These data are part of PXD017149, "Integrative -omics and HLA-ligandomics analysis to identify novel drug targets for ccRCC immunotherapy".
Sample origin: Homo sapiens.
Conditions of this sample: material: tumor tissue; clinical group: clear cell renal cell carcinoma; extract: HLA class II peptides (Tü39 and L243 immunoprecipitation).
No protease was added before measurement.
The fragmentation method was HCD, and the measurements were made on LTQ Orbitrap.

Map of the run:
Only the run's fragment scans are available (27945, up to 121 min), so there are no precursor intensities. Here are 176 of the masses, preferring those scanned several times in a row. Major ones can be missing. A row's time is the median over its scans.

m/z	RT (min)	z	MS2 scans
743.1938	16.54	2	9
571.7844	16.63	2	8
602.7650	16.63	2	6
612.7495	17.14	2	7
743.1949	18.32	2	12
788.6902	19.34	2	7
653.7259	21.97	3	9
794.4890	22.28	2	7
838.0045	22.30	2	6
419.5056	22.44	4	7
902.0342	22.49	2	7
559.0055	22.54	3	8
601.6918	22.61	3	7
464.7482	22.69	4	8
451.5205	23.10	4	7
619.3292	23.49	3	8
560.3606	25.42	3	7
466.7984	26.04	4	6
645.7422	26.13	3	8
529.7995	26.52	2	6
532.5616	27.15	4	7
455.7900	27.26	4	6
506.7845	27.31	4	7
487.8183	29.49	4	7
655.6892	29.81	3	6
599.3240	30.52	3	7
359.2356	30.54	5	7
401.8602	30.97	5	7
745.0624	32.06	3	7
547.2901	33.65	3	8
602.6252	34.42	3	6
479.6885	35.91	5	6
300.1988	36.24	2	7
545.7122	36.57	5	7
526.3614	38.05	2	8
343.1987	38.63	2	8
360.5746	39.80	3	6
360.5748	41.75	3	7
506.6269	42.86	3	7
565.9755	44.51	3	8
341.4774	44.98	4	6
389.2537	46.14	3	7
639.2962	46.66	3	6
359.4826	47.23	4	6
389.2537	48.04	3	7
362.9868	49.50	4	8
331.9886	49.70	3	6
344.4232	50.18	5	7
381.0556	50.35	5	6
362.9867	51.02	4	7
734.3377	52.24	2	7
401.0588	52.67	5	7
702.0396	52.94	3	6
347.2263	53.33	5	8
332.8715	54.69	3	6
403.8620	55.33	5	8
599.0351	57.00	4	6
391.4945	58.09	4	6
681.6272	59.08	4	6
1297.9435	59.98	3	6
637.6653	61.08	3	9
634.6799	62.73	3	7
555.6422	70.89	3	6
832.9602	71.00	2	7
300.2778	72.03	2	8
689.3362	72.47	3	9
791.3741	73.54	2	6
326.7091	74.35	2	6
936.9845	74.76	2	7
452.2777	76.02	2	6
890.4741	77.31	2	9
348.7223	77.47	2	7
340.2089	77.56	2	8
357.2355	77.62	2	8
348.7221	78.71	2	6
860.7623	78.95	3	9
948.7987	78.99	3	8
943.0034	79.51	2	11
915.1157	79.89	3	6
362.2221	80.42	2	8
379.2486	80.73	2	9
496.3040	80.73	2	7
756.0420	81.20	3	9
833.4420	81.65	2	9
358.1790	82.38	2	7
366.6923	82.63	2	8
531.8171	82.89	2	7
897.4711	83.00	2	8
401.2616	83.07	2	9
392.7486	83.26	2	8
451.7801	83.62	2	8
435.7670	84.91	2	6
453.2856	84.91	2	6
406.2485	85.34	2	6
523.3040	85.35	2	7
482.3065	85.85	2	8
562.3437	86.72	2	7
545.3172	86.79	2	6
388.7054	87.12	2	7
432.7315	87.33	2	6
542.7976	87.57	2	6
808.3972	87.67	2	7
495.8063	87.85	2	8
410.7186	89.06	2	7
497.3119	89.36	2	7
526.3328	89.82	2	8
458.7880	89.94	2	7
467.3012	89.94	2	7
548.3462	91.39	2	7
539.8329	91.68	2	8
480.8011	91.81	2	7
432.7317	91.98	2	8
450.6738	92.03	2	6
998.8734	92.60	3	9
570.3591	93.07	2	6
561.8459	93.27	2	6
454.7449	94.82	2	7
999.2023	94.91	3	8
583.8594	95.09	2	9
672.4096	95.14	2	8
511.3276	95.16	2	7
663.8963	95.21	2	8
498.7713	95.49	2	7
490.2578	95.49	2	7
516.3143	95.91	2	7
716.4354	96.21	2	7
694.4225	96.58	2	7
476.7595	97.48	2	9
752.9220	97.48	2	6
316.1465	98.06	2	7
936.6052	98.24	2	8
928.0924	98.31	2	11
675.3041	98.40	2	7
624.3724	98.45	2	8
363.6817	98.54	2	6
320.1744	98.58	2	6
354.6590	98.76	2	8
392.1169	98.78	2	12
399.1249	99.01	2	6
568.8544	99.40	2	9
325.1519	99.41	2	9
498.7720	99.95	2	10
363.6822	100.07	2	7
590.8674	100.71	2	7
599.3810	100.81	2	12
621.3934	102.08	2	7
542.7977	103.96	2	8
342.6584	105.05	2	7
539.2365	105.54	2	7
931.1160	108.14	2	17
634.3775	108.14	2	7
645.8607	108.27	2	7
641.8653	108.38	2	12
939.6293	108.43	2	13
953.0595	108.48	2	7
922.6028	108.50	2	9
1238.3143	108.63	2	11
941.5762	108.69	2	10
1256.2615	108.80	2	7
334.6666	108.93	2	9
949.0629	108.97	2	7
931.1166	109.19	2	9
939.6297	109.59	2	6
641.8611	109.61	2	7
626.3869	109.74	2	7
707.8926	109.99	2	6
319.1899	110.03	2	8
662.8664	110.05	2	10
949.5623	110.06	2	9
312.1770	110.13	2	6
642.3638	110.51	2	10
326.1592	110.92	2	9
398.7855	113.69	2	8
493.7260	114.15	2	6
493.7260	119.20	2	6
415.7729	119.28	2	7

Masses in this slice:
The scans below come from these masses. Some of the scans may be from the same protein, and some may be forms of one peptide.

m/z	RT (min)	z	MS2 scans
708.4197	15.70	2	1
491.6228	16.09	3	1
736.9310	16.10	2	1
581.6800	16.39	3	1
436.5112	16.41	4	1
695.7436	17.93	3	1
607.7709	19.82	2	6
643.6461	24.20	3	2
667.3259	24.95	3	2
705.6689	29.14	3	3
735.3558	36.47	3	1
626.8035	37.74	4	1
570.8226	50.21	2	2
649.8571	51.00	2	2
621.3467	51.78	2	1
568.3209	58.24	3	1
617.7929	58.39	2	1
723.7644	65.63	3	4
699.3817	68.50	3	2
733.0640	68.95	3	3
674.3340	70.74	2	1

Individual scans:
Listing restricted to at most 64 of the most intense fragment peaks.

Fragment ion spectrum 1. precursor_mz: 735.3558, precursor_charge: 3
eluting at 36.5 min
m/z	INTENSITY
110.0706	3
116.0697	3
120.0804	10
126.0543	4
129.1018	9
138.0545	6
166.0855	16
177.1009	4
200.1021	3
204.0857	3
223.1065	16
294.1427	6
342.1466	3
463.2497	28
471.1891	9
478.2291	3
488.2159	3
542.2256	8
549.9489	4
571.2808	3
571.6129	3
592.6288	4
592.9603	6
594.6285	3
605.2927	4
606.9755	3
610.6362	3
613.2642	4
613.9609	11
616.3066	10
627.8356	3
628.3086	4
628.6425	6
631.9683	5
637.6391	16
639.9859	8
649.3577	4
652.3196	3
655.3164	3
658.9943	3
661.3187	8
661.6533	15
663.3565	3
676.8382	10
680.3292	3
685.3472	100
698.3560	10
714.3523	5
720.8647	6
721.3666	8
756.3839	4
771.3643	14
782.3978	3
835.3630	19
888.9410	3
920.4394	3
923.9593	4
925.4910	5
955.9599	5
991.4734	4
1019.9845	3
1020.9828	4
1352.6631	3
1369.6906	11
ID: VRRGNVAGDSKNDPPM[Oxidation]EAAGF
Match confidence: good, 90%
Protein: Elongation factor 1-alpha 1 (EEF1A1, P68104) (or a close relative)
Fragment assignments:
| m/z | ion |
|---|---|
| 120.0804 | b2-NH3²⁺ |
| 166.0855 | y1 |
| 200.1021 | internal AAG |
| 223.1065 | y2 |
| 294.1427 | y3 |
| 342.1466 | internal PPM[Oxidation] |
| 463.2497 | b9²⁺ |
| 471.1891 | internal PPM[Oxidation]E |
| 542.2256 | internal PPM[Oxidation]EA |
| 613.2642 | internal PPM[Oxidation]EAA |
| 627.8356 | b12²⁺ |
| 676.8382 | b13-NH3²⁺ |
| 685.3472 | b13²⁺ |
| 771.3643 | y8-CH4SO |
| 782.3978 | b15²⁺ |
| 835.3630 | y8 |
| 920.4394 | b17²⁺ |
| 925.4910 | b9 |
| 955.9599 | b18²⁺ |
| 991.4734 | b19²⁺ |
| 1019.9845 | b20²⁺ |
| 1352.6631 | b13-NH3 |
| 1369.6906 | b13 |

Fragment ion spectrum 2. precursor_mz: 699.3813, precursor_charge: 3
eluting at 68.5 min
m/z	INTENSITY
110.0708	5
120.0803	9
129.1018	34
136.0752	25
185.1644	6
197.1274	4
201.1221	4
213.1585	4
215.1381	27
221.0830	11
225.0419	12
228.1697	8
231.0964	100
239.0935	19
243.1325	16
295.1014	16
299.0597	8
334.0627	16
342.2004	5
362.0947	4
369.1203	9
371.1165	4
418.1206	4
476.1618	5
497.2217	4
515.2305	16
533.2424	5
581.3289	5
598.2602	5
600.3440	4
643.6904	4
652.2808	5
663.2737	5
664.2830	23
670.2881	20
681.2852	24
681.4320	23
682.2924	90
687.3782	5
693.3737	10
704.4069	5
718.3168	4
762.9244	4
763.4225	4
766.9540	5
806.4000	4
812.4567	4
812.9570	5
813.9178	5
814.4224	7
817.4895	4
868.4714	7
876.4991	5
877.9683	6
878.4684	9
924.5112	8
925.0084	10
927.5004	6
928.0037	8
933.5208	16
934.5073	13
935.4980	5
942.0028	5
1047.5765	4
ID: EIVKEVSTYIKKIGYNPD
Match confidence: good, 90%
Protein: Elongation factor 1-alpha 1 (EEF1A1, P68104) (or a close relative)
Fragment assignments:
| m/z | ion |
|---|---|
| 136.0752 | Y immonium |
| 215.1381 | a2 |
| 231.0964 | y2 |
| 243.1325 | b2 |
| 342.2004 | b3 |
| 581.3289 | b5-H2O |
| 693.3737 | precursor-H2O³⁺ |
| 806.4000 | y7 |
| 813.9178 | y14²⁺ |
| 814.4224 | y14²⁺ isotope |
| 868.4714 | b8-H2O |
| 876.4991 | b15²⁺ |
| 877.9683 | y15²⁺ |
| 878.4684 | y15²⁺ isotope |
| 924.5112 | b16-H2O²⁺ |
| 925.0084 | b16-NH3²⁺ |
| 927.5004 | y16²⁺ |
| 928.0037 | y16²⁺ isotope |
| 933.5208 | b16²⁺ |
| 1047.5765 | y9 |

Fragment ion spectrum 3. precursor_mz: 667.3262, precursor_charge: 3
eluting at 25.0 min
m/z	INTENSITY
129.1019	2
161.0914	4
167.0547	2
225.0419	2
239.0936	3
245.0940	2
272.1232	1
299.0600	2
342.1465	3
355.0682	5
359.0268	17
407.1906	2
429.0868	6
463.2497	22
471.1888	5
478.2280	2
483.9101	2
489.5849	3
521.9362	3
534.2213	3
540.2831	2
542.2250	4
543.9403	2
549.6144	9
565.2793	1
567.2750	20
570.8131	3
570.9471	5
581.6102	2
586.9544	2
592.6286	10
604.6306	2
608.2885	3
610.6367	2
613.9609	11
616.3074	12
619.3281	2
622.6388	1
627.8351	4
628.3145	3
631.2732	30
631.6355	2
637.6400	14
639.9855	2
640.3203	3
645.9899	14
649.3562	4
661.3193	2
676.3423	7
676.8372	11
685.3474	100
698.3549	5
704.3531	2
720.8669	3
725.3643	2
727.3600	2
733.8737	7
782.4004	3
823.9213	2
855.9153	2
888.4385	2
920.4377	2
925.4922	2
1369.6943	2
Relative to scan 1, this peptide measures about 204.09 Da lighter. Recurring here: scan 1's b9, b9²⁺, b12²⁺, b13, b13²⁺, b15²⁺ and b17²⁺. Moved by the same mass: that scan's y8 to 631.2732 (y6 here).
ID: VRRGNVAGDSKNDPPM[Oxidation]EAA
Match confidence: good, 90%
Protein: Elongation factor 1-alpha 1 (EEF1A1, P68104) (or a close relative)
Fragment assignments:
| m/z | ion |
|---|---|
| 161.0914 | y2 |
| 245.0940 | internal PM[Oxidation] |
| 272.1232 | y3-H2O |
| 342.1465 | internal PPM[Oxidation] |
| 463.2497 | b9²⁺ |
| 471.1888 | internal PPM[Oxidation]E |
| 534.2213 | y5 |
| 542.2250 | internal PPM[Oxidation]EA |
| 567.2750 | y6-CH4SO |
| 570.8131 | b11²⁺ |
| 627.8351 | b12²⁺ |
| 631.2732 | y6 |
| 645.9899 | precursor-CH4SO³⁺ |
| 661.3193 | precursor-H2O³⁺ |
| 676.3423 | b13-H2O²⁺ |
| 676.8372 | b13-NH3²⁺ |
| 685.3474 | b13²⁺ |
| 725.3643 | b14-NH3²⁺ |
| 733.8737 | b14²⁺ |
| 782.4004 | b15²⁺ |
| 855.9153 | b16²⁺ |
| 920.4377 | b17²⁺ |
| 925.4922 | b9 |
| 1369.6943 | b13 |

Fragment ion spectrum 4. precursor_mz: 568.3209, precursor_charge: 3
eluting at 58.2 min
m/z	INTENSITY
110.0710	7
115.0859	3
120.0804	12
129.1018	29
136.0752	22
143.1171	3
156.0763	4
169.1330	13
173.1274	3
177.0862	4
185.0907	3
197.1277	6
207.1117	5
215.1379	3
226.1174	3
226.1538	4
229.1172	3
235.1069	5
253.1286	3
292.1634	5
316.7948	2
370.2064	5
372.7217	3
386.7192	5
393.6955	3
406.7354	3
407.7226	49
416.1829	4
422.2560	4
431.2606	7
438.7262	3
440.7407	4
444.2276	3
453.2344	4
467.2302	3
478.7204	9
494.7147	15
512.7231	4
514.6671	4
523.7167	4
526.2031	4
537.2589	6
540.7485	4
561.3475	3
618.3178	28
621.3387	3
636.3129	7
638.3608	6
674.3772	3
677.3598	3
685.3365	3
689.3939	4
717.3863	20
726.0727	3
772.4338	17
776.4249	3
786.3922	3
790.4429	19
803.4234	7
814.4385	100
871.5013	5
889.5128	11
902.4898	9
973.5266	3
ID: YKIGGIGTVPVGRVETG
Match confidence: firm, 99%
Protein: Elongation factor 1-alpha 1 (EEF1A1, P68104) (or a close relative)
Fragment assignments:
| m/z | ion |
|---|---|
| 136.0752 | Y immonium |
| 169.1330 | internal VP-CO |
| 177.0862 | y2 |
| 197.1277 | internal VP |
| 229.1172 | internal VE |
| 292.1634 | b2 |
| 386.7192 | b8-H2O²⁺ |
| 407.7226 | y8²⁺ |
| 618.3178 | y6 |
| 621.3387 | y13²⁺ |
| 638.3608 | internal PVGRVE |
| 689.3939 | b7 |
| 717.3863 | y7 |
| 772.4338 | b8-H2O |
| 790.4429 | b8 |
| 814.4385 | y8 |
| 871.5013 | b9-H2O |
| 889.5128 | b9 |

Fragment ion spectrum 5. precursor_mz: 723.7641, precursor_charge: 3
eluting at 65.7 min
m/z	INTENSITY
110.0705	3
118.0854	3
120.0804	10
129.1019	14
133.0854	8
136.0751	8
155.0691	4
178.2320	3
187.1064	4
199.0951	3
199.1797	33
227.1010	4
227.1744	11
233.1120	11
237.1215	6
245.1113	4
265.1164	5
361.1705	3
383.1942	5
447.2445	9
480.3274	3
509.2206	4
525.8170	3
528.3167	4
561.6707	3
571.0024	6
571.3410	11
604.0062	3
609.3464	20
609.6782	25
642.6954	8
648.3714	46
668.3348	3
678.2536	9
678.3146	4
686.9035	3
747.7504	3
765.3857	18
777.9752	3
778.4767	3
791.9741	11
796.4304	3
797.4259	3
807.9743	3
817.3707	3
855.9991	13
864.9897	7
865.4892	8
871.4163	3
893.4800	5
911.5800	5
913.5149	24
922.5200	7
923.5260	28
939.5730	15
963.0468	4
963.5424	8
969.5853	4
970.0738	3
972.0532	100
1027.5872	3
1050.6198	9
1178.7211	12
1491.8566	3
ID: ILPPTRPTDKPLRLPLQDV
Match confidence: good, 90%
Protein: Elongation factor 1-alpha 1 (EEF1A1, P68104) (or a close relative)
Fragment assignments:
| m/z | ion |
|---|---|
| 118.0854 | y1 |
| 199.1797 | a2 |
| 227.1744 | b2 |
| 233.1120 | y2 |
| 361.1705 | y3 |
| 480.3274 | internal PLRL |
| 525.8170 | y9²⁺ |
| 648.3714 | y17³⁺ |
| 668.3348 | internal PTRPTD |
| 923.5260 | y16²⁺ |
| 963.0468 | y17-H2O²⁺ |
| 963.5424 | y17-NH3²⁺ |
| 972.0532 | y17²⁺ |
| 1050.6198 | y9 |
| 1178.7211 | y10 |
| 1491.8566 | y13 |

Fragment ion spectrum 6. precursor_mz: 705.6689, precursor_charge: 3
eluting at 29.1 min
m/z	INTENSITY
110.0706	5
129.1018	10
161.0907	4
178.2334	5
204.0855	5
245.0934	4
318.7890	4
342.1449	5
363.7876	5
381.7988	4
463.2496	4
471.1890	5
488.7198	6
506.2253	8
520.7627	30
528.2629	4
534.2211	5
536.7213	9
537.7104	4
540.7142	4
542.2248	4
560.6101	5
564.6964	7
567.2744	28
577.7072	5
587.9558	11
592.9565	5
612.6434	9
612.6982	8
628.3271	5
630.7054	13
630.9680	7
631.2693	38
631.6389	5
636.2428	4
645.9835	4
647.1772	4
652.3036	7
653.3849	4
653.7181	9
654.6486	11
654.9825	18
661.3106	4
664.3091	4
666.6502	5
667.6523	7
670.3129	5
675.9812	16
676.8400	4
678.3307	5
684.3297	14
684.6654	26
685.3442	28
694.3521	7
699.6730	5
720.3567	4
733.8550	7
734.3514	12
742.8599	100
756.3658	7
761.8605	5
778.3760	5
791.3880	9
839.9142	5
Against scan 3, this peptide measures about 115.03 Da heavier. Recurring here: that scan's y2, y5 and y6. Shifted by that mass, divided by the ion's charge: that scan's b9²⁺ to 520.7627 (b10²⁺ here), b11²⁺ to 628.3271 (b12²⁺ here), b12²⁺ to 685.3442 (b13²⁺ here), b13²⁺ to 742.8599 (b14²⁺ here), b14²⁺ to 791.3880 (b15²⁺ here).
ID: DVRRGNVAGDSKNDPPM[Oxidation]EAA
Match confidence: good, 90%
Protein: Elongation factor 1-alpha 1 (EEF1A1, P68104) (or a close relative)
Fragment assignments:
| m/z | ion |
|---|---|
| 161.0907 | y2 |
| 245.0934 | internal PM[Oxidation] |
| 342.1449 | internal PPM[Oxidation] |
| 463.2496 | b9²⁺ |
| 471.1890 | internal PPM[Oxidation]E |
| 520.7627 | b10²⁺ |
| 534.2211 | y5 |
| 542.2248 | internal PPM[Oxidation]EA |
| 567.2744 | y6-CH4SO |
| 628.3271 | b12²⁺ |
| 631.2693 | y6 |
| 676.8400 | b13-NH3²⁺ |
| 684.3297 | precursor-CH4SO³⁺ |
| 684.6654 | precursor-CH4SO³⁺ isotope |
| 685.3442 | b13²⁺ |
| 733.8550 | b14-H2O²⁺ |
| 734.3514 | b14-NH3²⁺ |
| 742.8599 | b14²⁺ |
| 791.3880 | b15²⁺ |
| 839.9142 | b16²⁺ |

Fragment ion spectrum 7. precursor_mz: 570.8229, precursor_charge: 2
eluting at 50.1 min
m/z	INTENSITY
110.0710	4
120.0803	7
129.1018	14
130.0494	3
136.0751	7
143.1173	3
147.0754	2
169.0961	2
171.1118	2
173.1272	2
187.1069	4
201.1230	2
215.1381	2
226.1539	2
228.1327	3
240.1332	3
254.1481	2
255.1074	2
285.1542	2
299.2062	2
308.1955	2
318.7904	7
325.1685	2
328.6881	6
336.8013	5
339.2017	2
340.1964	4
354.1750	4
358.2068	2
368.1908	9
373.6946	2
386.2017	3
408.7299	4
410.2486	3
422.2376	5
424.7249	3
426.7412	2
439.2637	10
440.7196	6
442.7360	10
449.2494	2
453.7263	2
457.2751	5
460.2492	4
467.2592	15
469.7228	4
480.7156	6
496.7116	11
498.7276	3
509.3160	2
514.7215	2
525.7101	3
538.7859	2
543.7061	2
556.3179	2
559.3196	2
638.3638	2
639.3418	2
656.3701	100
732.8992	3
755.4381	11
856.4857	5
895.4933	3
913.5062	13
ID: GGIGTVPVGRVE
Match confidence: firm, 99%
Protein: Elongation factor 1-alpha 1 (EEF1A1, P68104) (or a close relative)
Fragment assignments:
| m/z | ion |
|---|---|
| 130.0494 | y1-H2O |
| 143.1173 | internal GI-CO |
| 171.1118 | internal GI |
| 173.1272 | internal TV-CO |
| 201.1230 | internal TV |
| 228.1327 | b3 |
| 254.1481 | internal PVG |
| 285.1542 | b4 |
| 328.6881 | y6²⁺ |
| 358.2068 | a5 |
| 368.1908 | b5-H2O |
| 386.2017 | b5 |
| 410.2486 | internal PVGR |
| 460.2492 | y4 |
| 467.2592 | b6-H2O |
| 509.3160 | internal PVGRV |
| 559.3196 | y5 |
| 638.3638 | y6-H2O |
| 639.3418 | y6-NH3 |
| 656.3701 | y6 |
| 755.4381 | y7 |
| 856.4857 | y8 |
| 895.4933 | y9-H2O |
| 913.5062 | y9 |

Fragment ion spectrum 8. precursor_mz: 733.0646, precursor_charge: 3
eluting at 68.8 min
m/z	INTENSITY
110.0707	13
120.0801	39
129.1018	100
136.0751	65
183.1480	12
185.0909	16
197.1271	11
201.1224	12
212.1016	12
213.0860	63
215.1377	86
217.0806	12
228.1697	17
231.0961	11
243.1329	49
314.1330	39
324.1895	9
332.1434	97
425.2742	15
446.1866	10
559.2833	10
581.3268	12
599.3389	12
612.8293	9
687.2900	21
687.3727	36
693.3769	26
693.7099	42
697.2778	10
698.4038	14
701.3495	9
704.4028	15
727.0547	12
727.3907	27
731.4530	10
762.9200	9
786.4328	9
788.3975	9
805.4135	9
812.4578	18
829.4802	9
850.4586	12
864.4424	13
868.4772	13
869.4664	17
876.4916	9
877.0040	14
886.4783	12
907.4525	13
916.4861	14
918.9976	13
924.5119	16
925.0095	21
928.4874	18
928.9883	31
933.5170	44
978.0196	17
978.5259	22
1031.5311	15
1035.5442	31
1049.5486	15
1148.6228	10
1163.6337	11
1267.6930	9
Against scan 2, this peptide measures about 101.05 Da heavier. Recurring here: that scan's b2, b15²⁺ and b16²⁺. Moved by the same mass, divided by the ion's charge: that scan's y2 to 332.1434 (y3 here), y7 to 907.4525 (y8 here), y9 to 1148.6228 (y10 here), y14²⁺ to 864.4424 (y15²⁺ here), y15²⁺ to 928.4874 (y16²⁺ here).
ID: EIVKEVSTYIKKIGYNPDT
Match confidence: firm, 99%
Protein: Elongation factor 1-alpha 1 (EEF1A1, P68104) (or a close relative)
Fragment assignments:
| m/z | ion |
|---|---|
| 136.0751 | Y immonium |
| 185.0909 | internal PD-CO |
| 212.1016 | internal NP |
| 213.0860 | internal PD |
| 215.1377 | a2 |
| 217.0806 | y2-H2O |
| 228.1697 | internal VK |
| 243.1329 | b2 |
| 314.1330 | y3-H2O |
| 324.1895 | b3-H2O |
| 332.1434 | y3 |
| 446.1866 | y4 |
| 581.3268 | b5-H2O |
| 599.3389 | b5 |
| 698.4038 | b6 |
| 727.0547 | precursor-H2O³⁺ |
| 727.3907 | precursor-NH3³⁺ |
| 864.4424 | y15²⁺ |
| 868.4772 | b8-H2O |
| 869.4664 | b8-NH3 |
| 876.4916 | b15²⁺ |
| 886.4783 | b8 |
| 907.4525 | y8 |
| 924.5119 | b16-H2O²⁺ |
| 925.0095 | b16-NH3²⁺ |
| 928.4874 | y16²⁺ |
| 928.9883 | y16²⁺ isotope |
| 933.5170 | b16²⁺ |
| 978.0196 | y17²⁺ |
| 978.5259 | y17²⁺ isotope |
| 1031.5311 | b9-H2O |
| 1035.5442 | y9 |
| 1049.5486 | b9 |
| 1148.6228 | y10 |

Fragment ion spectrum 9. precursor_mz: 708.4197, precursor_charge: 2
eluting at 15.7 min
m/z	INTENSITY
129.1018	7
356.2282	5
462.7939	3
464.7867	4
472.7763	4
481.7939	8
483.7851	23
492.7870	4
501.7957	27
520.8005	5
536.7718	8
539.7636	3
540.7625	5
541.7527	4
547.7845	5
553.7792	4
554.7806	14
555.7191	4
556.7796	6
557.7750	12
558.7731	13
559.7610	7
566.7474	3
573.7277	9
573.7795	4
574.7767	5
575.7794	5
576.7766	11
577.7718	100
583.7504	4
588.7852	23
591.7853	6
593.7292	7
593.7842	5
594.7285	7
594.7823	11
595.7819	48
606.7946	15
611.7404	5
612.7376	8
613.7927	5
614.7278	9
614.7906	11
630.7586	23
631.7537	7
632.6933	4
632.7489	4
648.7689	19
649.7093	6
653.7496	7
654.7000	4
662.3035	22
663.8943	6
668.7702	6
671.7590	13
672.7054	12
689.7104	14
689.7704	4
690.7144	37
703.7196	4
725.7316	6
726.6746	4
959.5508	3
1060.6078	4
ID: AGKVTKSAQKAQKA
Match confidence: tentative, 60%
Protein: Elongation factor 1-alpha 1 (EEF1A1, P68104) (or a close relative), if the peptide is right
Fragment assignments:
| m/z | ion |
|---|---|
| 356.2282 | b4 |
| 663.8943 | b13²⁺ |
| 959.5508 | y9 |
| 1060.6078 | y10 |

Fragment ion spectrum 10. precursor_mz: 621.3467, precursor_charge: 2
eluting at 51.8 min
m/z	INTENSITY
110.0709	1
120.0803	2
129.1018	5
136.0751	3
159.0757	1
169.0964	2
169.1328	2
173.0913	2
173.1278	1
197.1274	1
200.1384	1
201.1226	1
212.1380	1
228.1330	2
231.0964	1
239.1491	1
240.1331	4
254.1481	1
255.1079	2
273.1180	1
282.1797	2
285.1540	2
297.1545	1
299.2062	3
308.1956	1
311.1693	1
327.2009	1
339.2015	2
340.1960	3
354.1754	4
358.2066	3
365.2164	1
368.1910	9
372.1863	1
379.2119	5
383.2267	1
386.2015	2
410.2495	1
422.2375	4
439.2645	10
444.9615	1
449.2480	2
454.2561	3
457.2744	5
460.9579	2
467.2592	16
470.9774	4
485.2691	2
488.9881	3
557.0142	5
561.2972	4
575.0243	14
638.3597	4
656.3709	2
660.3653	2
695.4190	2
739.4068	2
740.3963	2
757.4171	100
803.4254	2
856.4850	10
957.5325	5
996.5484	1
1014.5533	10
Against scan 7, the neutral mass is about 101.05 Da heavier. Recurring here: scan 7's b3, b4 and b5. Shifted by that mass, divided by the ion's charge: scan 7's y4 to 561.2972 (y5 here), y5 to 660.3653 (y6 here), y6 to 757.4171 (y7 here), y6²⁺ to 379.2119 (y7²⁺ here), y7 to 856.4850 (y8 here).
ID: GGIGTVPVGRVET
Match confidence: firm, 99%
Protein: Elongation factor 1-alpha 1 (EEF1A1, P68104) (or a close relative)
Fragment assignments:
| m/z | ion |
|---|---|
| 159.0757 | internal GT |
| 169.1328 | internal VP-CO |
| 173.1278 | internal TV-CO |
| 197.1274 | internal VP |
| 200.1384 | a3 |
| 201.1226 | internal TV |
| 228.1330 | b3 |
| 231.0964 | y2-H2O |
| 254.1481 | internal PVG |
| 285.1540 | b4 |
| 358.2066 | a5 |
| 368.1910 | b5-H2O |
| 379.2119 | y7²⁺ |
| 386.2015 | b5 |
| 410.2495 | internal PVGR |
| 457.2744 | a6 |
| 467.2592 | b6-H2O |
| 485.2691 | b6 |
| 561.2972 | y5 |
| 638.3597 | internal PVGRVE |
| 660.3653 | y6 |
| 739.4068 | y7-H2O |
| 740.3963 | y7-NH3 |
| 757.4171 | y7 |
| 856.4850 | y8 |
| 957.5325 | y9 |
| 996.5484 | y10-H2O |
| 1014.5533 | y10 |

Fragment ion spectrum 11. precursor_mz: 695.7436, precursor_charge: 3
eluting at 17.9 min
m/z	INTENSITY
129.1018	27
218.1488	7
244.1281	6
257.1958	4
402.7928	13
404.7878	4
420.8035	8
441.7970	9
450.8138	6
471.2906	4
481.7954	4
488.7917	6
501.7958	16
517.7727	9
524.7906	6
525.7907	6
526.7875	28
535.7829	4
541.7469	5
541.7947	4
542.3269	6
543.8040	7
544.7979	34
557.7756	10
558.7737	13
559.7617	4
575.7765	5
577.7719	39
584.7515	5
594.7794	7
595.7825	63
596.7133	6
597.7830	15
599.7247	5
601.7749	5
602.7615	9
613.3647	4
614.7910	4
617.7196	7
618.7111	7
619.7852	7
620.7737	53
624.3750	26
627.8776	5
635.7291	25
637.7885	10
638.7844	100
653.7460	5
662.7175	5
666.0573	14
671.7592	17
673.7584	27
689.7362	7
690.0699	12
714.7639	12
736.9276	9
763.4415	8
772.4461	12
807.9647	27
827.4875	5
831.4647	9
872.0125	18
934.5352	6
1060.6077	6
ID: VDKKAAGAGKVTKSAQKAQKA
Match confidence: good, 90%
Protein: Elongation factor 1-alpha 1 (EEF1A1, P68104) (or a close relative)
Fragment assignments:
| m/z | ion |
|---|---|
| 218.1488 | y2 |
| 471.2906 | b4 |
| 542.3269 | b5 |
| 613.3647 | b6 |
| 624.3750 | y19³⁺ |
| 627.8776 | b13²⁺ |
| 662.7175 | y20³⁺ |
| 689.7362 | precursor-H2O³⁺ |
| 690.0699 | precursor-NH3³⁺ |
| 736.9276 | y15²⁺ |
| 763.4415 | y16-H2O²⁺ |
| 772.4461 | y16²⁺ |
| 807.9647 | y17²⁺ |
| 831.4647 | y8 |
| 872.0125 | y18²⁺ |
| 934.5352 | b19²⁺ |
| 1060.6077 | y10 |

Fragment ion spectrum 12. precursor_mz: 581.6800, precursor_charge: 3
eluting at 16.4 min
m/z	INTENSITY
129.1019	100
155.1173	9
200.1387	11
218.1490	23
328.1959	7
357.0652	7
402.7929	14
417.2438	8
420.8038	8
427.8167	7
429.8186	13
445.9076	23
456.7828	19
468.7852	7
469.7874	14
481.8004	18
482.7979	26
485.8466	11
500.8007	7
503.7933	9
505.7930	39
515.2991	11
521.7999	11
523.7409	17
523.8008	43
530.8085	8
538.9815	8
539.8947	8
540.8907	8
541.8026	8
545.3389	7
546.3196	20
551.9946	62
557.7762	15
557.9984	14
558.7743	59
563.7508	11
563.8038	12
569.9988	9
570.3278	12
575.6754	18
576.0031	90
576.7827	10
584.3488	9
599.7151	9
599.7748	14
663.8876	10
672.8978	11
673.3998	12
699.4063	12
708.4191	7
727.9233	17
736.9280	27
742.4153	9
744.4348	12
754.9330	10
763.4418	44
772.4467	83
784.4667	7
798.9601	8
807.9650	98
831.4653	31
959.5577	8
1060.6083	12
Against scan 11, the neutral mass is about 342.19 Da lighter. Recurring here: that scan's y2, y8, y10, y15²⁺, y16²⁺ and y17²⁺. Moved by the same mass, divided by the ion's charge: that scan's b5 to 200.1387 (b2 here), b13²⁺ to 456.7828 (b10²⁺ here), b19²⁺ to 763.4418 (b16²⁺ here).
ID: KAAGAGKVTKSAQKAQKA
Match confidence: firm, 99%
Protein: Elongation factor 1-alpha 1 (EEF1A1, P68104) (or a close relative)
Fragment assignments:
| m/z | ion |
|---|---|
| 200.1387 | b2 |
| 218.1490 | y2 |
| 328.1959 | b4 |
| 417.2438 | y4 |
| 456.7828 | b10²⁺ |
| 515.2991 | y16³⁺ |
| 521.7999 | y10-H2O²⁺ |
| 530.8085 | y10²⁺ |
| 538.9815 | y17³⁺ |
| 545.3389 | y5 |
| 575.6754 | precursor-H2O³⁺ |
| 576.0031 | precursor-NH3³⁺ |
| 584.3488 | b7 |
| 663.8876 | b14²⁺ |
| 672.8978 | y13²⁺ |
| 673.3998 | y6 |
| 699.4063 | b15²⁺ |
| 708.4191 | y14²⁺ |
| 727.9233 | y15-H2O²⁺ |
| 736.9280 | y15²⁺ |
| 744.4348 | y7 |
| 754.9330 | b16-NH3²⁺ |
| 763.4418 | b16²⁺ |
| 772.4467 | y16²⁺ |
| 784.4667 | b9 |
| 798.9601 | y17-H2O²⁺ |
| 807.9650 | y17²⁺ |
| 831.4653 | y8 |
| 959.5577 | y9 |
| 1060.6083 | y10 |

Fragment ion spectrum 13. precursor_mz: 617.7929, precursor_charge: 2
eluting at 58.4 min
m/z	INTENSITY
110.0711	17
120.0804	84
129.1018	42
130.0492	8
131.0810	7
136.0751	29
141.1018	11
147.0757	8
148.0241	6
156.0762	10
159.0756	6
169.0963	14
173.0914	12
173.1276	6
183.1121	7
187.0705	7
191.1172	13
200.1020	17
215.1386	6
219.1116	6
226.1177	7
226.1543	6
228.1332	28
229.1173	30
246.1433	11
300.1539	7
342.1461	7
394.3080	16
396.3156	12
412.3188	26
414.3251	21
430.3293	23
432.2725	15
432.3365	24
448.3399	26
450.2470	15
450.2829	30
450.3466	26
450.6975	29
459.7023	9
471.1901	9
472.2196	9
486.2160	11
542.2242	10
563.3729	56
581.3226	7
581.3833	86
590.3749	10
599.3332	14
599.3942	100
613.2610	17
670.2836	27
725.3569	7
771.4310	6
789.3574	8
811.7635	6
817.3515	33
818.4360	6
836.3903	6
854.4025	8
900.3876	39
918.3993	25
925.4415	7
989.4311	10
ID: PPM[Oxidation]EAAGFTAQV
Match confidence: firm, 99%
Protein: Elongation factor 1-alpha 1 (EEF1A1, P68104) (or a close relative)
Fragment assignments:
| m/z | ion |
|---|---|
| 120.0804 | F immonium |
| 200.1020 | internal AAG |
| 228.1332 | y2-H2O |
| 229.1173 | y2-NH3 |
| 246.1433 | y2 |
| 300.1539 | y3-NH3 |
| 342.1461 | b3 |
| 471.1901 | b4 |
| 542.2242 | b5 |
| 613.2610 | b6 |
| 670.2836 | b7 |
| 789.3574 | a8 |
| 817.3515 | b8 |
| 854.4025 | b9-CH4SO |
| 900.3876 | b9-H2O |
| 918.3993 | b9 |
| 925.4415 | b10-CH4SO |
| 989.4311 | b10 |

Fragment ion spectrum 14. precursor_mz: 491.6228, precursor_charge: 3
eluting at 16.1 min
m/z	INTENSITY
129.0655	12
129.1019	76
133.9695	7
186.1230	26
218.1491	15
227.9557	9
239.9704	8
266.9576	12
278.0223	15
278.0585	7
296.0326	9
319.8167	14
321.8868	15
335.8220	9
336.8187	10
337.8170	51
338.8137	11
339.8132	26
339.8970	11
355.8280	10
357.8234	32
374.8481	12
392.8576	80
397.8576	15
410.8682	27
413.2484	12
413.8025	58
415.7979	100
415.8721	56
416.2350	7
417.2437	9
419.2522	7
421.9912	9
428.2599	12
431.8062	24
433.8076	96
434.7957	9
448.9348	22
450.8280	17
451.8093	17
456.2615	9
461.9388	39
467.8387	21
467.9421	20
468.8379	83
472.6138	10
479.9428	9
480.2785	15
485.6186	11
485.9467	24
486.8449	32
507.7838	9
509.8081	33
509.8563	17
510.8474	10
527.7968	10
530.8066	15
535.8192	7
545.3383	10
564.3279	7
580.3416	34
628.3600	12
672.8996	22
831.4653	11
Against scan 12, this peptide measures about 270.17 Da lighter. Shared peaks include scan 12's y2, y4, y5, y8, y10²⁺ and y13²⁺. Shifted by that mass, divided by the ion's charge: scan 12's b15²⁺ to 564.3279 (b12²⁺ here), b16²⁺ to 628.3600 (b13²⁺ here), y17³⁺ to 448.9348 (y13³⁺ here).
ID: GAGKVTKSAQKAQKA
Match confidence: good, 90%
Protein: Elongation factor 1-alpha 1 (EEF1A1, P68104) (or a close relative)
Fragment assignments:
| m/z | ion |
|---|---|
| 129.0655 | b2 |
| 218.1491 | y2 |
| 413.2484 | b5 |
| 416.2350 | y8²⁺ |
| 417.2437 | y4 |
| 448.9348 | y13³⁺ |
| 472.6138 | y14³⁺ |
| 480.2785 | y9²⁺ |
| 485.6186 | precursor-H2O³⁺ |
| 485.9467 | precursor-NH3³⁺ |
| 530.8066 | y10²⁺ |
| 545.3383 | y5 |
| 564.3279 | b12²⁺ |
| 580.3416 | y11²⁺ |
| 628.3600 | b13²⁺ |
| 672.8996 | y13²⁺ |
| 831.4653 | y8 |

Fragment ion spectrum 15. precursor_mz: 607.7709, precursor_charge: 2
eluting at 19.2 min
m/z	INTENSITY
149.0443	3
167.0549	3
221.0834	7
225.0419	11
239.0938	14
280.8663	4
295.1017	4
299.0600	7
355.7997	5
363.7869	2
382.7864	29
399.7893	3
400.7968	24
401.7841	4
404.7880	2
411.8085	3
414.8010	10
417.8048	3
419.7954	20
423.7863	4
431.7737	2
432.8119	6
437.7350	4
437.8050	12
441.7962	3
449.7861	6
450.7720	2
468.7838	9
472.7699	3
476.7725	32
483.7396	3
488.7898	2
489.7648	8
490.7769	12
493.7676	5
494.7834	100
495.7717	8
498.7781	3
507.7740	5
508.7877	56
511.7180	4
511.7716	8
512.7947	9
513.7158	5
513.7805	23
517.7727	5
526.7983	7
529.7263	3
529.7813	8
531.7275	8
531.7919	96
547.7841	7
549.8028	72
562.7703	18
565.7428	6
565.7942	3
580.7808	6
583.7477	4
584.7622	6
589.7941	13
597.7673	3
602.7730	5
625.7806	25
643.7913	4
ID: unknown

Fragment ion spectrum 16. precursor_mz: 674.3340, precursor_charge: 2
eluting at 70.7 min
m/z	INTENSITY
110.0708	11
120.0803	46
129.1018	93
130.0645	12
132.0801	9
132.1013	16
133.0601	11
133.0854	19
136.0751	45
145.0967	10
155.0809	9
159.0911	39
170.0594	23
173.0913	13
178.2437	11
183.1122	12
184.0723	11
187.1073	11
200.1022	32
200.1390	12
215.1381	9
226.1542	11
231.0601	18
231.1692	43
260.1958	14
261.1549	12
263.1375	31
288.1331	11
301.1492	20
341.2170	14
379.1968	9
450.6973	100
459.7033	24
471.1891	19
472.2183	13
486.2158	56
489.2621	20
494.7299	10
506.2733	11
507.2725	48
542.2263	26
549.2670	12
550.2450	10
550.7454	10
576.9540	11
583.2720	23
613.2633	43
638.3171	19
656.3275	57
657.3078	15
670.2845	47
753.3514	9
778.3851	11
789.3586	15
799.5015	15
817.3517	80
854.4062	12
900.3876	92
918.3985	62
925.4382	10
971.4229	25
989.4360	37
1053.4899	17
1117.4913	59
Against scan 13, the neutral mass is about 113.08 Da heavier. Shared peaks include that scan's b4, b5, b6, b7, b8, b9 and b10.
ID: PPM[Oxidation]EAAGFTAQVI
Match confidence: firm, 99%
Protein: Elongation factor 1-alpha 1 (EEF1A1, P68104) (or a close relative)
Fragment assignments:
| m/z | ion |
|---|---|
| 120.0803 | F immonium |
| 132.1013 | y1 |
| 200.1022 | internal AAG |
| 231.1692 | y2 |
| 301.1492 | internal TAQ |
| 341.2170 | y3-H2O |
| 471.1891 | b4 |
| 542.2263 | b5 |
| 549.2670 | b6-CH4SO |
| 613.2633 | b6 |
| 670.2845 | b7 |
| 753.3514 | b8-CH4SO |
| 789.3586 | a8 |
| 817.3517 | b8 |
| 854.4062 | b9-CH4SO |
| 900.3876 | b9-H2O |
| 918.3985 | b9 |
| 925.4382 | b10-CH4SO |
| 971.4229 | b10-H2O |
| 989.4360 | b10 |
| 1053.4899 | b11-CH4SO |
| 1117.4913 | b11 |

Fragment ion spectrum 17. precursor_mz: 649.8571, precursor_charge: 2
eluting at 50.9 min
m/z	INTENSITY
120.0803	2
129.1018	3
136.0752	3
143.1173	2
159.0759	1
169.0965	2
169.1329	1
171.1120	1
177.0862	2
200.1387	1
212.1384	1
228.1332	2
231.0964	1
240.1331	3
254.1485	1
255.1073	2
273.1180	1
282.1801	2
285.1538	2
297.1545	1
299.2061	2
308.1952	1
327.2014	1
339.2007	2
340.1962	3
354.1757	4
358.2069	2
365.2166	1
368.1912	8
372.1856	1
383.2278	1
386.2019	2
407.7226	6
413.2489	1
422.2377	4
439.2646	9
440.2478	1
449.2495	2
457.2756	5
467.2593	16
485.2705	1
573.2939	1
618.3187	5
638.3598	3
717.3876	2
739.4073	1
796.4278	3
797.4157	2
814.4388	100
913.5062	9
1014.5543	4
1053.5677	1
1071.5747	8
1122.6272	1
Relative to scan 10, this peptide measures about 57.02 Da heavier. The peaks in common include scan 10's b3, b4, b5 and b6. Shifted by that mass, divided by the ion's charge: that scan's y5 to 618.3187 (y6 here), y6 to 717.3876 (y7 here), y7 to 814.4388 (y8 here), y7²⁺ to 407.7226 (y8²⁺ here), y8 to 913.5062 (y9 here).
ID: GGIGTVPVGRVETG
Match confidence: firm, 99%
Protein: Elongation factor 1-alpha 1 (EEF1A1, P68104) (or a close relative)
Fragment assignments:
| m/z | ion |
|---|---|
| 143.1173 | internal GI-CO |
| 159.0759 | y2-H2O |
| 171.1120 | internal GI |
| 177.0862 | y2 |
| 200.1387 | a3 |
| 228.1332 | b3 |
| 231.0964 | internal ET |
| 254.1485 | internal PVG |
| 285.1538 | b4 |
| 358.2069 | a5 |
| 368.1912 | b5-H2O |
| 386.2019 | b5 |
| 407.7226 | y8²⁺ |
| 457.2756 | a6 |
| 467.2593 | b6-H2O |
| 485.2705 | b6 |
| 618.3187 | y6 |
| 638.3598 | internal PVGRVE |
| 717.3876 | y7 |
| 796.4278 | y8-H2O |
| 797.4157 | y8-NH3 |
| 814.4388 | y8 |
| 913.5062 | y9 |
| 1014.5543 | y10 |
| 1053.5677 | y11-H2O |
| 1071.5747 | y11 |
| 1122.6272 | b12 |

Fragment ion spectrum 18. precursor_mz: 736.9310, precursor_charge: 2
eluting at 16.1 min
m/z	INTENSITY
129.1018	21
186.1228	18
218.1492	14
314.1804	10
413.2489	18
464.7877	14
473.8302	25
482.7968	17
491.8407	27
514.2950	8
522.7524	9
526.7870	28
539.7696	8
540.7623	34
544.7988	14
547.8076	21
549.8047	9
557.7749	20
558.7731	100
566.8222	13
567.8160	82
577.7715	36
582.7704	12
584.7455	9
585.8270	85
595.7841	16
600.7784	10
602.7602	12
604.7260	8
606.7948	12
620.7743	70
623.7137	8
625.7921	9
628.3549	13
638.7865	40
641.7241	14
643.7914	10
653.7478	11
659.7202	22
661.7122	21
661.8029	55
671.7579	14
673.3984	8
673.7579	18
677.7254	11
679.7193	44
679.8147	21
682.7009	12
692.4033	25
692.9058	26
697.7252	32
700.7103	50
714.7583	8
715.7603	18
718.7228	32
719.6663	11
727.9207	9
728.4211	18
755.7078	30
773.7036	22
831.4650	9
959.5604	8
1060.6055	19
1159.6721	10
The same neutral mass as scan 14, at another charge and at about the same time. Recurring here: that scan's b5, b13²⁺, y2 and y8.
ID: GAGKVTKSAQKAQKA
Match confidence: good, 90%
Protein: Elongation factor 1-alpha 1 (EEF1A1, P68104) (or a close relative)
Fragment assignments:
| m/z | ion |
|---|---|
| 218.1492 | y2 |
| 314.1804 | b4 |
| 413.2489 | b5 |
| 514.2950 | b6 |
| 628.3549 | b13²⁺ |
| 673.3984 | y6 |
| 692.4033 | b14²⁺ |
| 692.9058 | b14²⁺ isotope |
| 727.9207 | precursor-H2O²⁺ |
| 831.4650 | y8 |
| 959.5604 | y9 |
| 1060.6055 | y10 |
| 1159.6721 | y11 |

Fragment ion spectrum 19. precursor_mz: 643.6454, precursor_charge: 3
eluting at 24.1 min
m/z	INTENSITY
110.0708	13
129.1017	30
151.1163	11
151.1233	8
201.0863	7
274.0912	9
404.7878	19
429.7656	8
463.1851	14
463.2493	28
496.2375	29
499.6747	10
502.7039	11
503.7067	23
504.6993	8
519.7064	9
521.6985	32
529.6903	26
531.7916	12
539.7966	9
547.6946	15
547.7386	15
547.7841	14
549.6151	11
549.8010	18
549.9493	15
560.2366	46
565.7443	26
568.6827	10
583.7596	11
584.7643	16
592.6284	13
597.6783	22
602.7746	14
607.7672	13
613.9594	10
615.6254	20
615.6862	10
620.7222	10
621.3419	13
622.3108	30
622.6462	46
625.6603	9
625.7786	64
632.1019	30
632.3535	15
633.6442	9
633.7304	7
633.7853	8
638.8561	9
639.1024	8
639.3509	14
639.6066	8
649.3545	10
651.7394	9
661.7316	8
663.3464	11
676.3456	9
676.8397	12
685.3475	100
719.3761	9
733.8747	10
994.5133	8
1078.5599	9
Against scan 3, this peptide measures about 71.04 Da lighter. Shared peaks include that scan's b9²⁺, b13²⁺ and b14²⁺. Shifted by that mass: that scan's y5 to 463.1851 (y4 here), y6 to 560.2366 (y5 here).
ID: VRRGNVAGDSKNDPPM[Oxidation]EA
Match confidence: tentative, 60%
Protein: Elongation factor 1-alpha 1 (EEF1A1, P68104) (or a close relative), if the peptide is right
Fragment assignments:
| m/z | ion |
|---|---|
| 201.0863 | y2-H2O |
| 463.1851 | y4 |
| 463.2493 | b9²⁺ |
| 496.2375 | y5-CH4SO |
| 560.2366 | y5 |
| 622.3108 | precursor-CH4SO³⁺ |
| 622.6462 | precursor-CH4SO³⁺ isotope |
| 676.3456 | b13-H2O²⁺ |
| 676.8397 | b13-NH3²⁺ |
| 685.3475 | b13²⁺ |
| 733.8747 | b14²⁺ |
| 994.5133 | b10-H2O |

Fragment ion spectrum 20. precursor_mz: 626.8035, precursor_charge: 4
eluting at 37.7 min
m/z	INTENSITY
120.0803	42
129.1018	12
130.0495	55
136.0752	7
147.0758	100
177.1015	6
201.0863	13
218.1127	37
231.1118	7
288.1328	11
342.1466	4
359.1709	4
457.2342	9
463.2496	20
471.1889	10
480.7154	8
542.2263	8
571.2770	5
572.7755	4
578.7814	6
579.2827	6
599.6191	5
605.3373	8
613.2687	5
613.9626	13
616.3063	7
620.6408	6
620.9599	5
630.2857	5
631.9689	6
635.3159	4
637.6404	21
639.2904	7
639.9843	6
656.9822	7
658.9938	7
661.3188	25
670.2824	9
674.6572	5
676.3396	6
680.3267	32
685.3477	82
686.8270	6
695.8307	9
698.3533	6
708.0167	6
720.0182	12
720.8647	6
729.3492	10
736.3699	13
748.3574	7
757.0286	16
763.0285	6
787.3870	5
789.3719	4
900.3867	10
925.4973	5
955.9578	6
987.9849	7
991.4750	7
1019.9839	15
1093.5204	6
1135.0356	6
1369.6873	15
Compared with scan 1, the neutral mass is about 300.14 Da heavier. Recurring here: scan 1's b9, b9²⁺, b13, b13²⁺, b18²⁺, b19²⁺ and b20²⁺.
ID: VRRGNVAGDSKNDPPM[Oxidation]EAAGFTAQ
Match confidence: good, 90%
Protein: Elongation factor 1-alpha 1 (EEF1A1, P68104) (or a close relative)
Fragment assignments:
| m/z | ion |
|---|---|
| 120.0803 | b2-NH3²⁺ |
| 130.0495 | y1-NH3 |
| 147.0758 | y1 |
| 201.0863 | y2-NH3 |
| 218.1127 | y2 |
| 342.1466 | internal PPM[Oxidation] |
| 457.2342 | b13³⁺ |
| 463.2496 | b9²⁺ |
| 471.1889 | internal PPM[Oxidation]E |
| 542.2263 | internal PPM[Oxidation]EA |
| 613.9626 | b17³⁺ |
| 637.6404 | b18³⁺ |
| 661.3188 | b19³⁺ |
| 676.3396 | b13-H2O²⁺ |
| 680.3267 | b20³⁺ |
| 685.3477 | b13²⁺ |
| 729.3492 | b21³⁺ |
| 763.0285 | b22³⁺ |
| 925.4973 | b9 |
| 955.9578 | b18²⁺ |
| 991.4750 | b19²⁺ |
| 1019.9839 | b20²⁺ |
| 1093.5204 | b21²⁺ |
| 1135.0356 | b22-H2O²⁺ |
| 1369.6873 | b13 |

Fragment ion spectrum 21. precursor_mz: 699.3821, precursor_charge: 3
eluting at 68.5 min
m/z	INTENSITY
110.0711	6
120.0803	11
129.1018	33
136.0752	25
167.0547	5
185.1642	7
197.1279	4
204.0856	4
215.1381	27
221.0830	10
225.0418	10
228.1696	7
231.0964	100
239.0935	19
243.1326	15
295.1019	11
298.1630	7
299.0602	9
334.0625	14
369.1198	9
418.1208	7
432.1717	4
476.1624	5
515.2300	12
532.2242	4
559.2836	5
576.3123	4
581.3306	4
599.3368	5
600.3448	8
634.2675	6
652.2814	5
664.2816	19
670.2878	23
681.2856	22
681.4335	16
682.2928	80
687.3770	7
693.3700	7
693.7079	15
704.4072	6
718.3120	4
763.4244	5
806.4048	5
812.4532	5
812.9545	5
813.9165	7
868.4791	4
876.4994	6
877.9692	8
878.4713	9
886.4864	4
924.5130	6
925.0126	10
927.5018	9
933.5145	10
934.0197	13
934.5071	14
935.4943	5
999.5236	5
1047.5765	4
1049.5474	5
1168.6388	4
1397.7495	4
Same precursor as scan 2 and at about the same time. Shared peaks include that scan's b15²⁺, b16²⁺, y2, y7, y9, y14²⁺, y15²⁺ and y16²⁺.
ID: EIVKEVSTYIKKIGYNPD
Match confidence: firm, 99%
Protein: Elongation factor 1-alpha 1 (EEF1A1, P68104) (or a close relative)
Fragment assignments:
| m/z | ion |
|---|---|
| 136.0752 | Y immonium |
| 215.1381 | a2 |
| 231.0964 | y2 |
| 243.1326 | b2 |
| 581.3306 | b5-H2O |
| 599.3368 | b5 |
| 693.3700 | precursor-H2O³⁺ |
| 693.7079 | precursor-NH3³⁺ |
| 806.4048 | y7 |
| 813.9165 | y14²⁺ |
| 868.4791 | b8-H2O |
| 876.4994 | b15²⁺ |
| 877.9692 | y15²⁺ |
| 878.4713 | y15²⁺ isotope |
| 886.4864 | b8 |
| 924.5130 | b16-H2O²⁺ |
| 925.0126 | b16-NH3²⁺ |
| 927.5018 | y16²⁺ |
| 933.5145 | b16²⁺ |
| 934.0197 | b16²⁺ isotope |
| 934.5071 | y8 |
| 1047.5765 | y9 |
| 1049.5474 | b9 |

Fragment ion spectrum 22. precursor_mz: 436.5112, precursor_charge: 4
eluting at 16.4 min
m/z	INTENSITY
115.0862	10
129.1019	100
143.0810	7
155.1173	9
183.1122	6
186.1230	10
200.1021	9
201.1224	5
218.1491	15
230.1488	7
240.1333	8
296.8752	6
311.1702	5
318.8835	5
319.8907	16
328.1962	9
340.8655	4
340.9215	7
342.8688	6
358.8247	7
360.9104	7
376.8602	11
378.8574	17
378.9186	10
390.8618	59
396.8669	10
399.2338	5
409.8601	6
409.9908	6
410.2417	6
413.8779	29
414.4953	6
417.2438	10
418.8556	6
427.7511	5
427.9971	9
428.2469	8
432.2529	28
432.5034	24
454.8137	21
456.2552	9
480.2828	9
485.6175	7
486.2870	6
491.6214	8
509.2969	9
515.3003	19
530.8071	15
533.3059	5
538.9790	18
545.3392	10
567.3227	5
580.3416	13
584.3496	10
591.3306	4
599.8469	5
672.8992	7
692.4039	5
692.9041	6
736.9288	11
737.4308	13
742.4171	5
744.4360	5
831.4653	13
Same neutral mass as scan 12, in a different charge state and at about the same time. Recurring here: that scan's y5, y7, y8, y10²⁺, y13²⁺, y15²⁺, y16³⁺ and y17³⁺.
ID: KAAGAGKVTKSAQKAQKA
Match confidence: firm, 99%
Protein: Elongation factor 1-alpha 1 (EEF1A1, P68104) (or a close relative)
Fragment assignments:
| m/z | ion |
|---|---|
| 183.1122 | b2-NH3 |
| 200.1021 | internal AAG |
| 201.1224 | y2-NH3 |
| 218.1491 | y2 |
| 311.1702 | b4-NH3 |
| 328.1962 | b4 |
| 399.2338 | b5 |
| 417.2438 | y4 |
| 432.2529 | precursor-NH3⁴⁺ |
| 432.5034 | precursor-NH3⁴⁺ isotope |
| 456.2552 | b6 |
| 480.2828 | y9²⁺ |
| 491.6214 | y15³⁺ |
| 509.2969 | b16³⁺ |
| 515.3003 | y16³⁺ |
| 530.8071 | y10²⁺ |
| 538.9790 | y17³⁺ |
| 545.3392 | y5 |
| 567.3227 | b7-NH3 |
| 580.3416 | y11²⁺ |
| 584.3496 | b7 |
| 591.3306 | b13-NH3²⁺ |
| 599.8469 | b13²⁺ |
| 672.8992 | y13²⁺ |
| 736.9288 | y15²⁺ |
| 737.4308 | y15²⁺ isotope |
| 744.4360 | y7 |
| 831.4653 | y8 |

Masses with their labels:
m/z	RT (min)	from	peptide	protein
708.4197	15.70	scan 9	AGKVTKSAQKAQKA (uncertain)	EEF1A1 (or a close relative), if the peptide is right
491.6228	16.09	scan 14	GAGKVTKSAQKAQKA	EEF1A1 (or a close relative)
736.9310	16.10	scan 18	GAGKVTKSAQKAQKA	EEF1A1 (or a close relative)
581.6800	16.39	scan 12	KAAGAGKVTKSAQKAQKA	EEF1A1 (or a close relative)
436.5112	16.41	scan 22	KAAGAGKVTKSAQKAQKA	EEF1A1 (or a close relative)
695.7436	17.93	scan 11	VDKKAAGAGKVTKSAQKAQKA	EEF1A1 (or a close relative)
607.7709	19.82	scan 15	unassigned	-
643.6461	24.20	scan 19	VRRGNVAGDSKNDPPM[Oxidation]EA (uncertain)	EEF1A1 (or a close relative), if the peptide is right
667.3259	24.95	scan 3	VRRGNVAGDSKNDPPM[Oxidation]EAA	EEF1A1 (or a close relative)
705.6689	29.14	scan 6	DVRRGNVAGDSKNDPPM[Oxidation]EAA	EEF1A1 (or a close relative)
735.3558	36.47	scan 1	VRRGNVAGDSKNDPPM[Oxidation]EAAGF	EEF1A1 (or a close relative)
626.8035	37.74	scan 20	VRRGNVAGDSKNDPPM[Oxidation]EAAGFTAQ	EEF1A1 (or a close relative)
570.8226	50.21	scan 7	GGIGTVPVGRVE	EEF1A1 (or a close relative)
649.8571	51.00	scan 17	GGIGTVPVGRVETG	EEF1A1 (or a close relative)
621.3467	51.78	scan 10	GGIGTVPVGRVET	EEF1A1 (or a close relative)
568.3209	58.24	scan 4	YKIGGIGTVPVGRVETG	EEF1A1 (or a close relative)
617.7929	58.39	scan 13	PPM[Oxidation]EAAGFTAQV	EEF1A1 (or a close relative)
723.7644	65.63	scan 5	ILPPTRPTDKPLRLPLQDV	EEF1A1 (or a close relative)
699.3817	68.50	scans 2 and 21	EIVKEVSTYIKKIGYNPD	EEF1A1 (or a close relative)
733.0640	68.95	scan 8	EIVKEVSTYIKKIGYNPDT	EEF1A1 (or a close relative)
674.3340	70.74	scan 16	PPM[Oxidation]EAAGFTAQVI	EEF1A1 (or a close relative)

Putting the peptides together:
- Scans 1, 2, 3, 4, 5, 6, 7, 8, 10, 11, 12, 13, 14, 16, 17, 18, 20, 21 and 22: 16 peptides of Elongation factor 1-alpha 1 (EEF1A1, P68104). These scans cover residues 169-187, 235-270, 319-345 and 441-461 of its 462 residues. Each could also come from a close relative. Scans 9 and 19 may belong here too.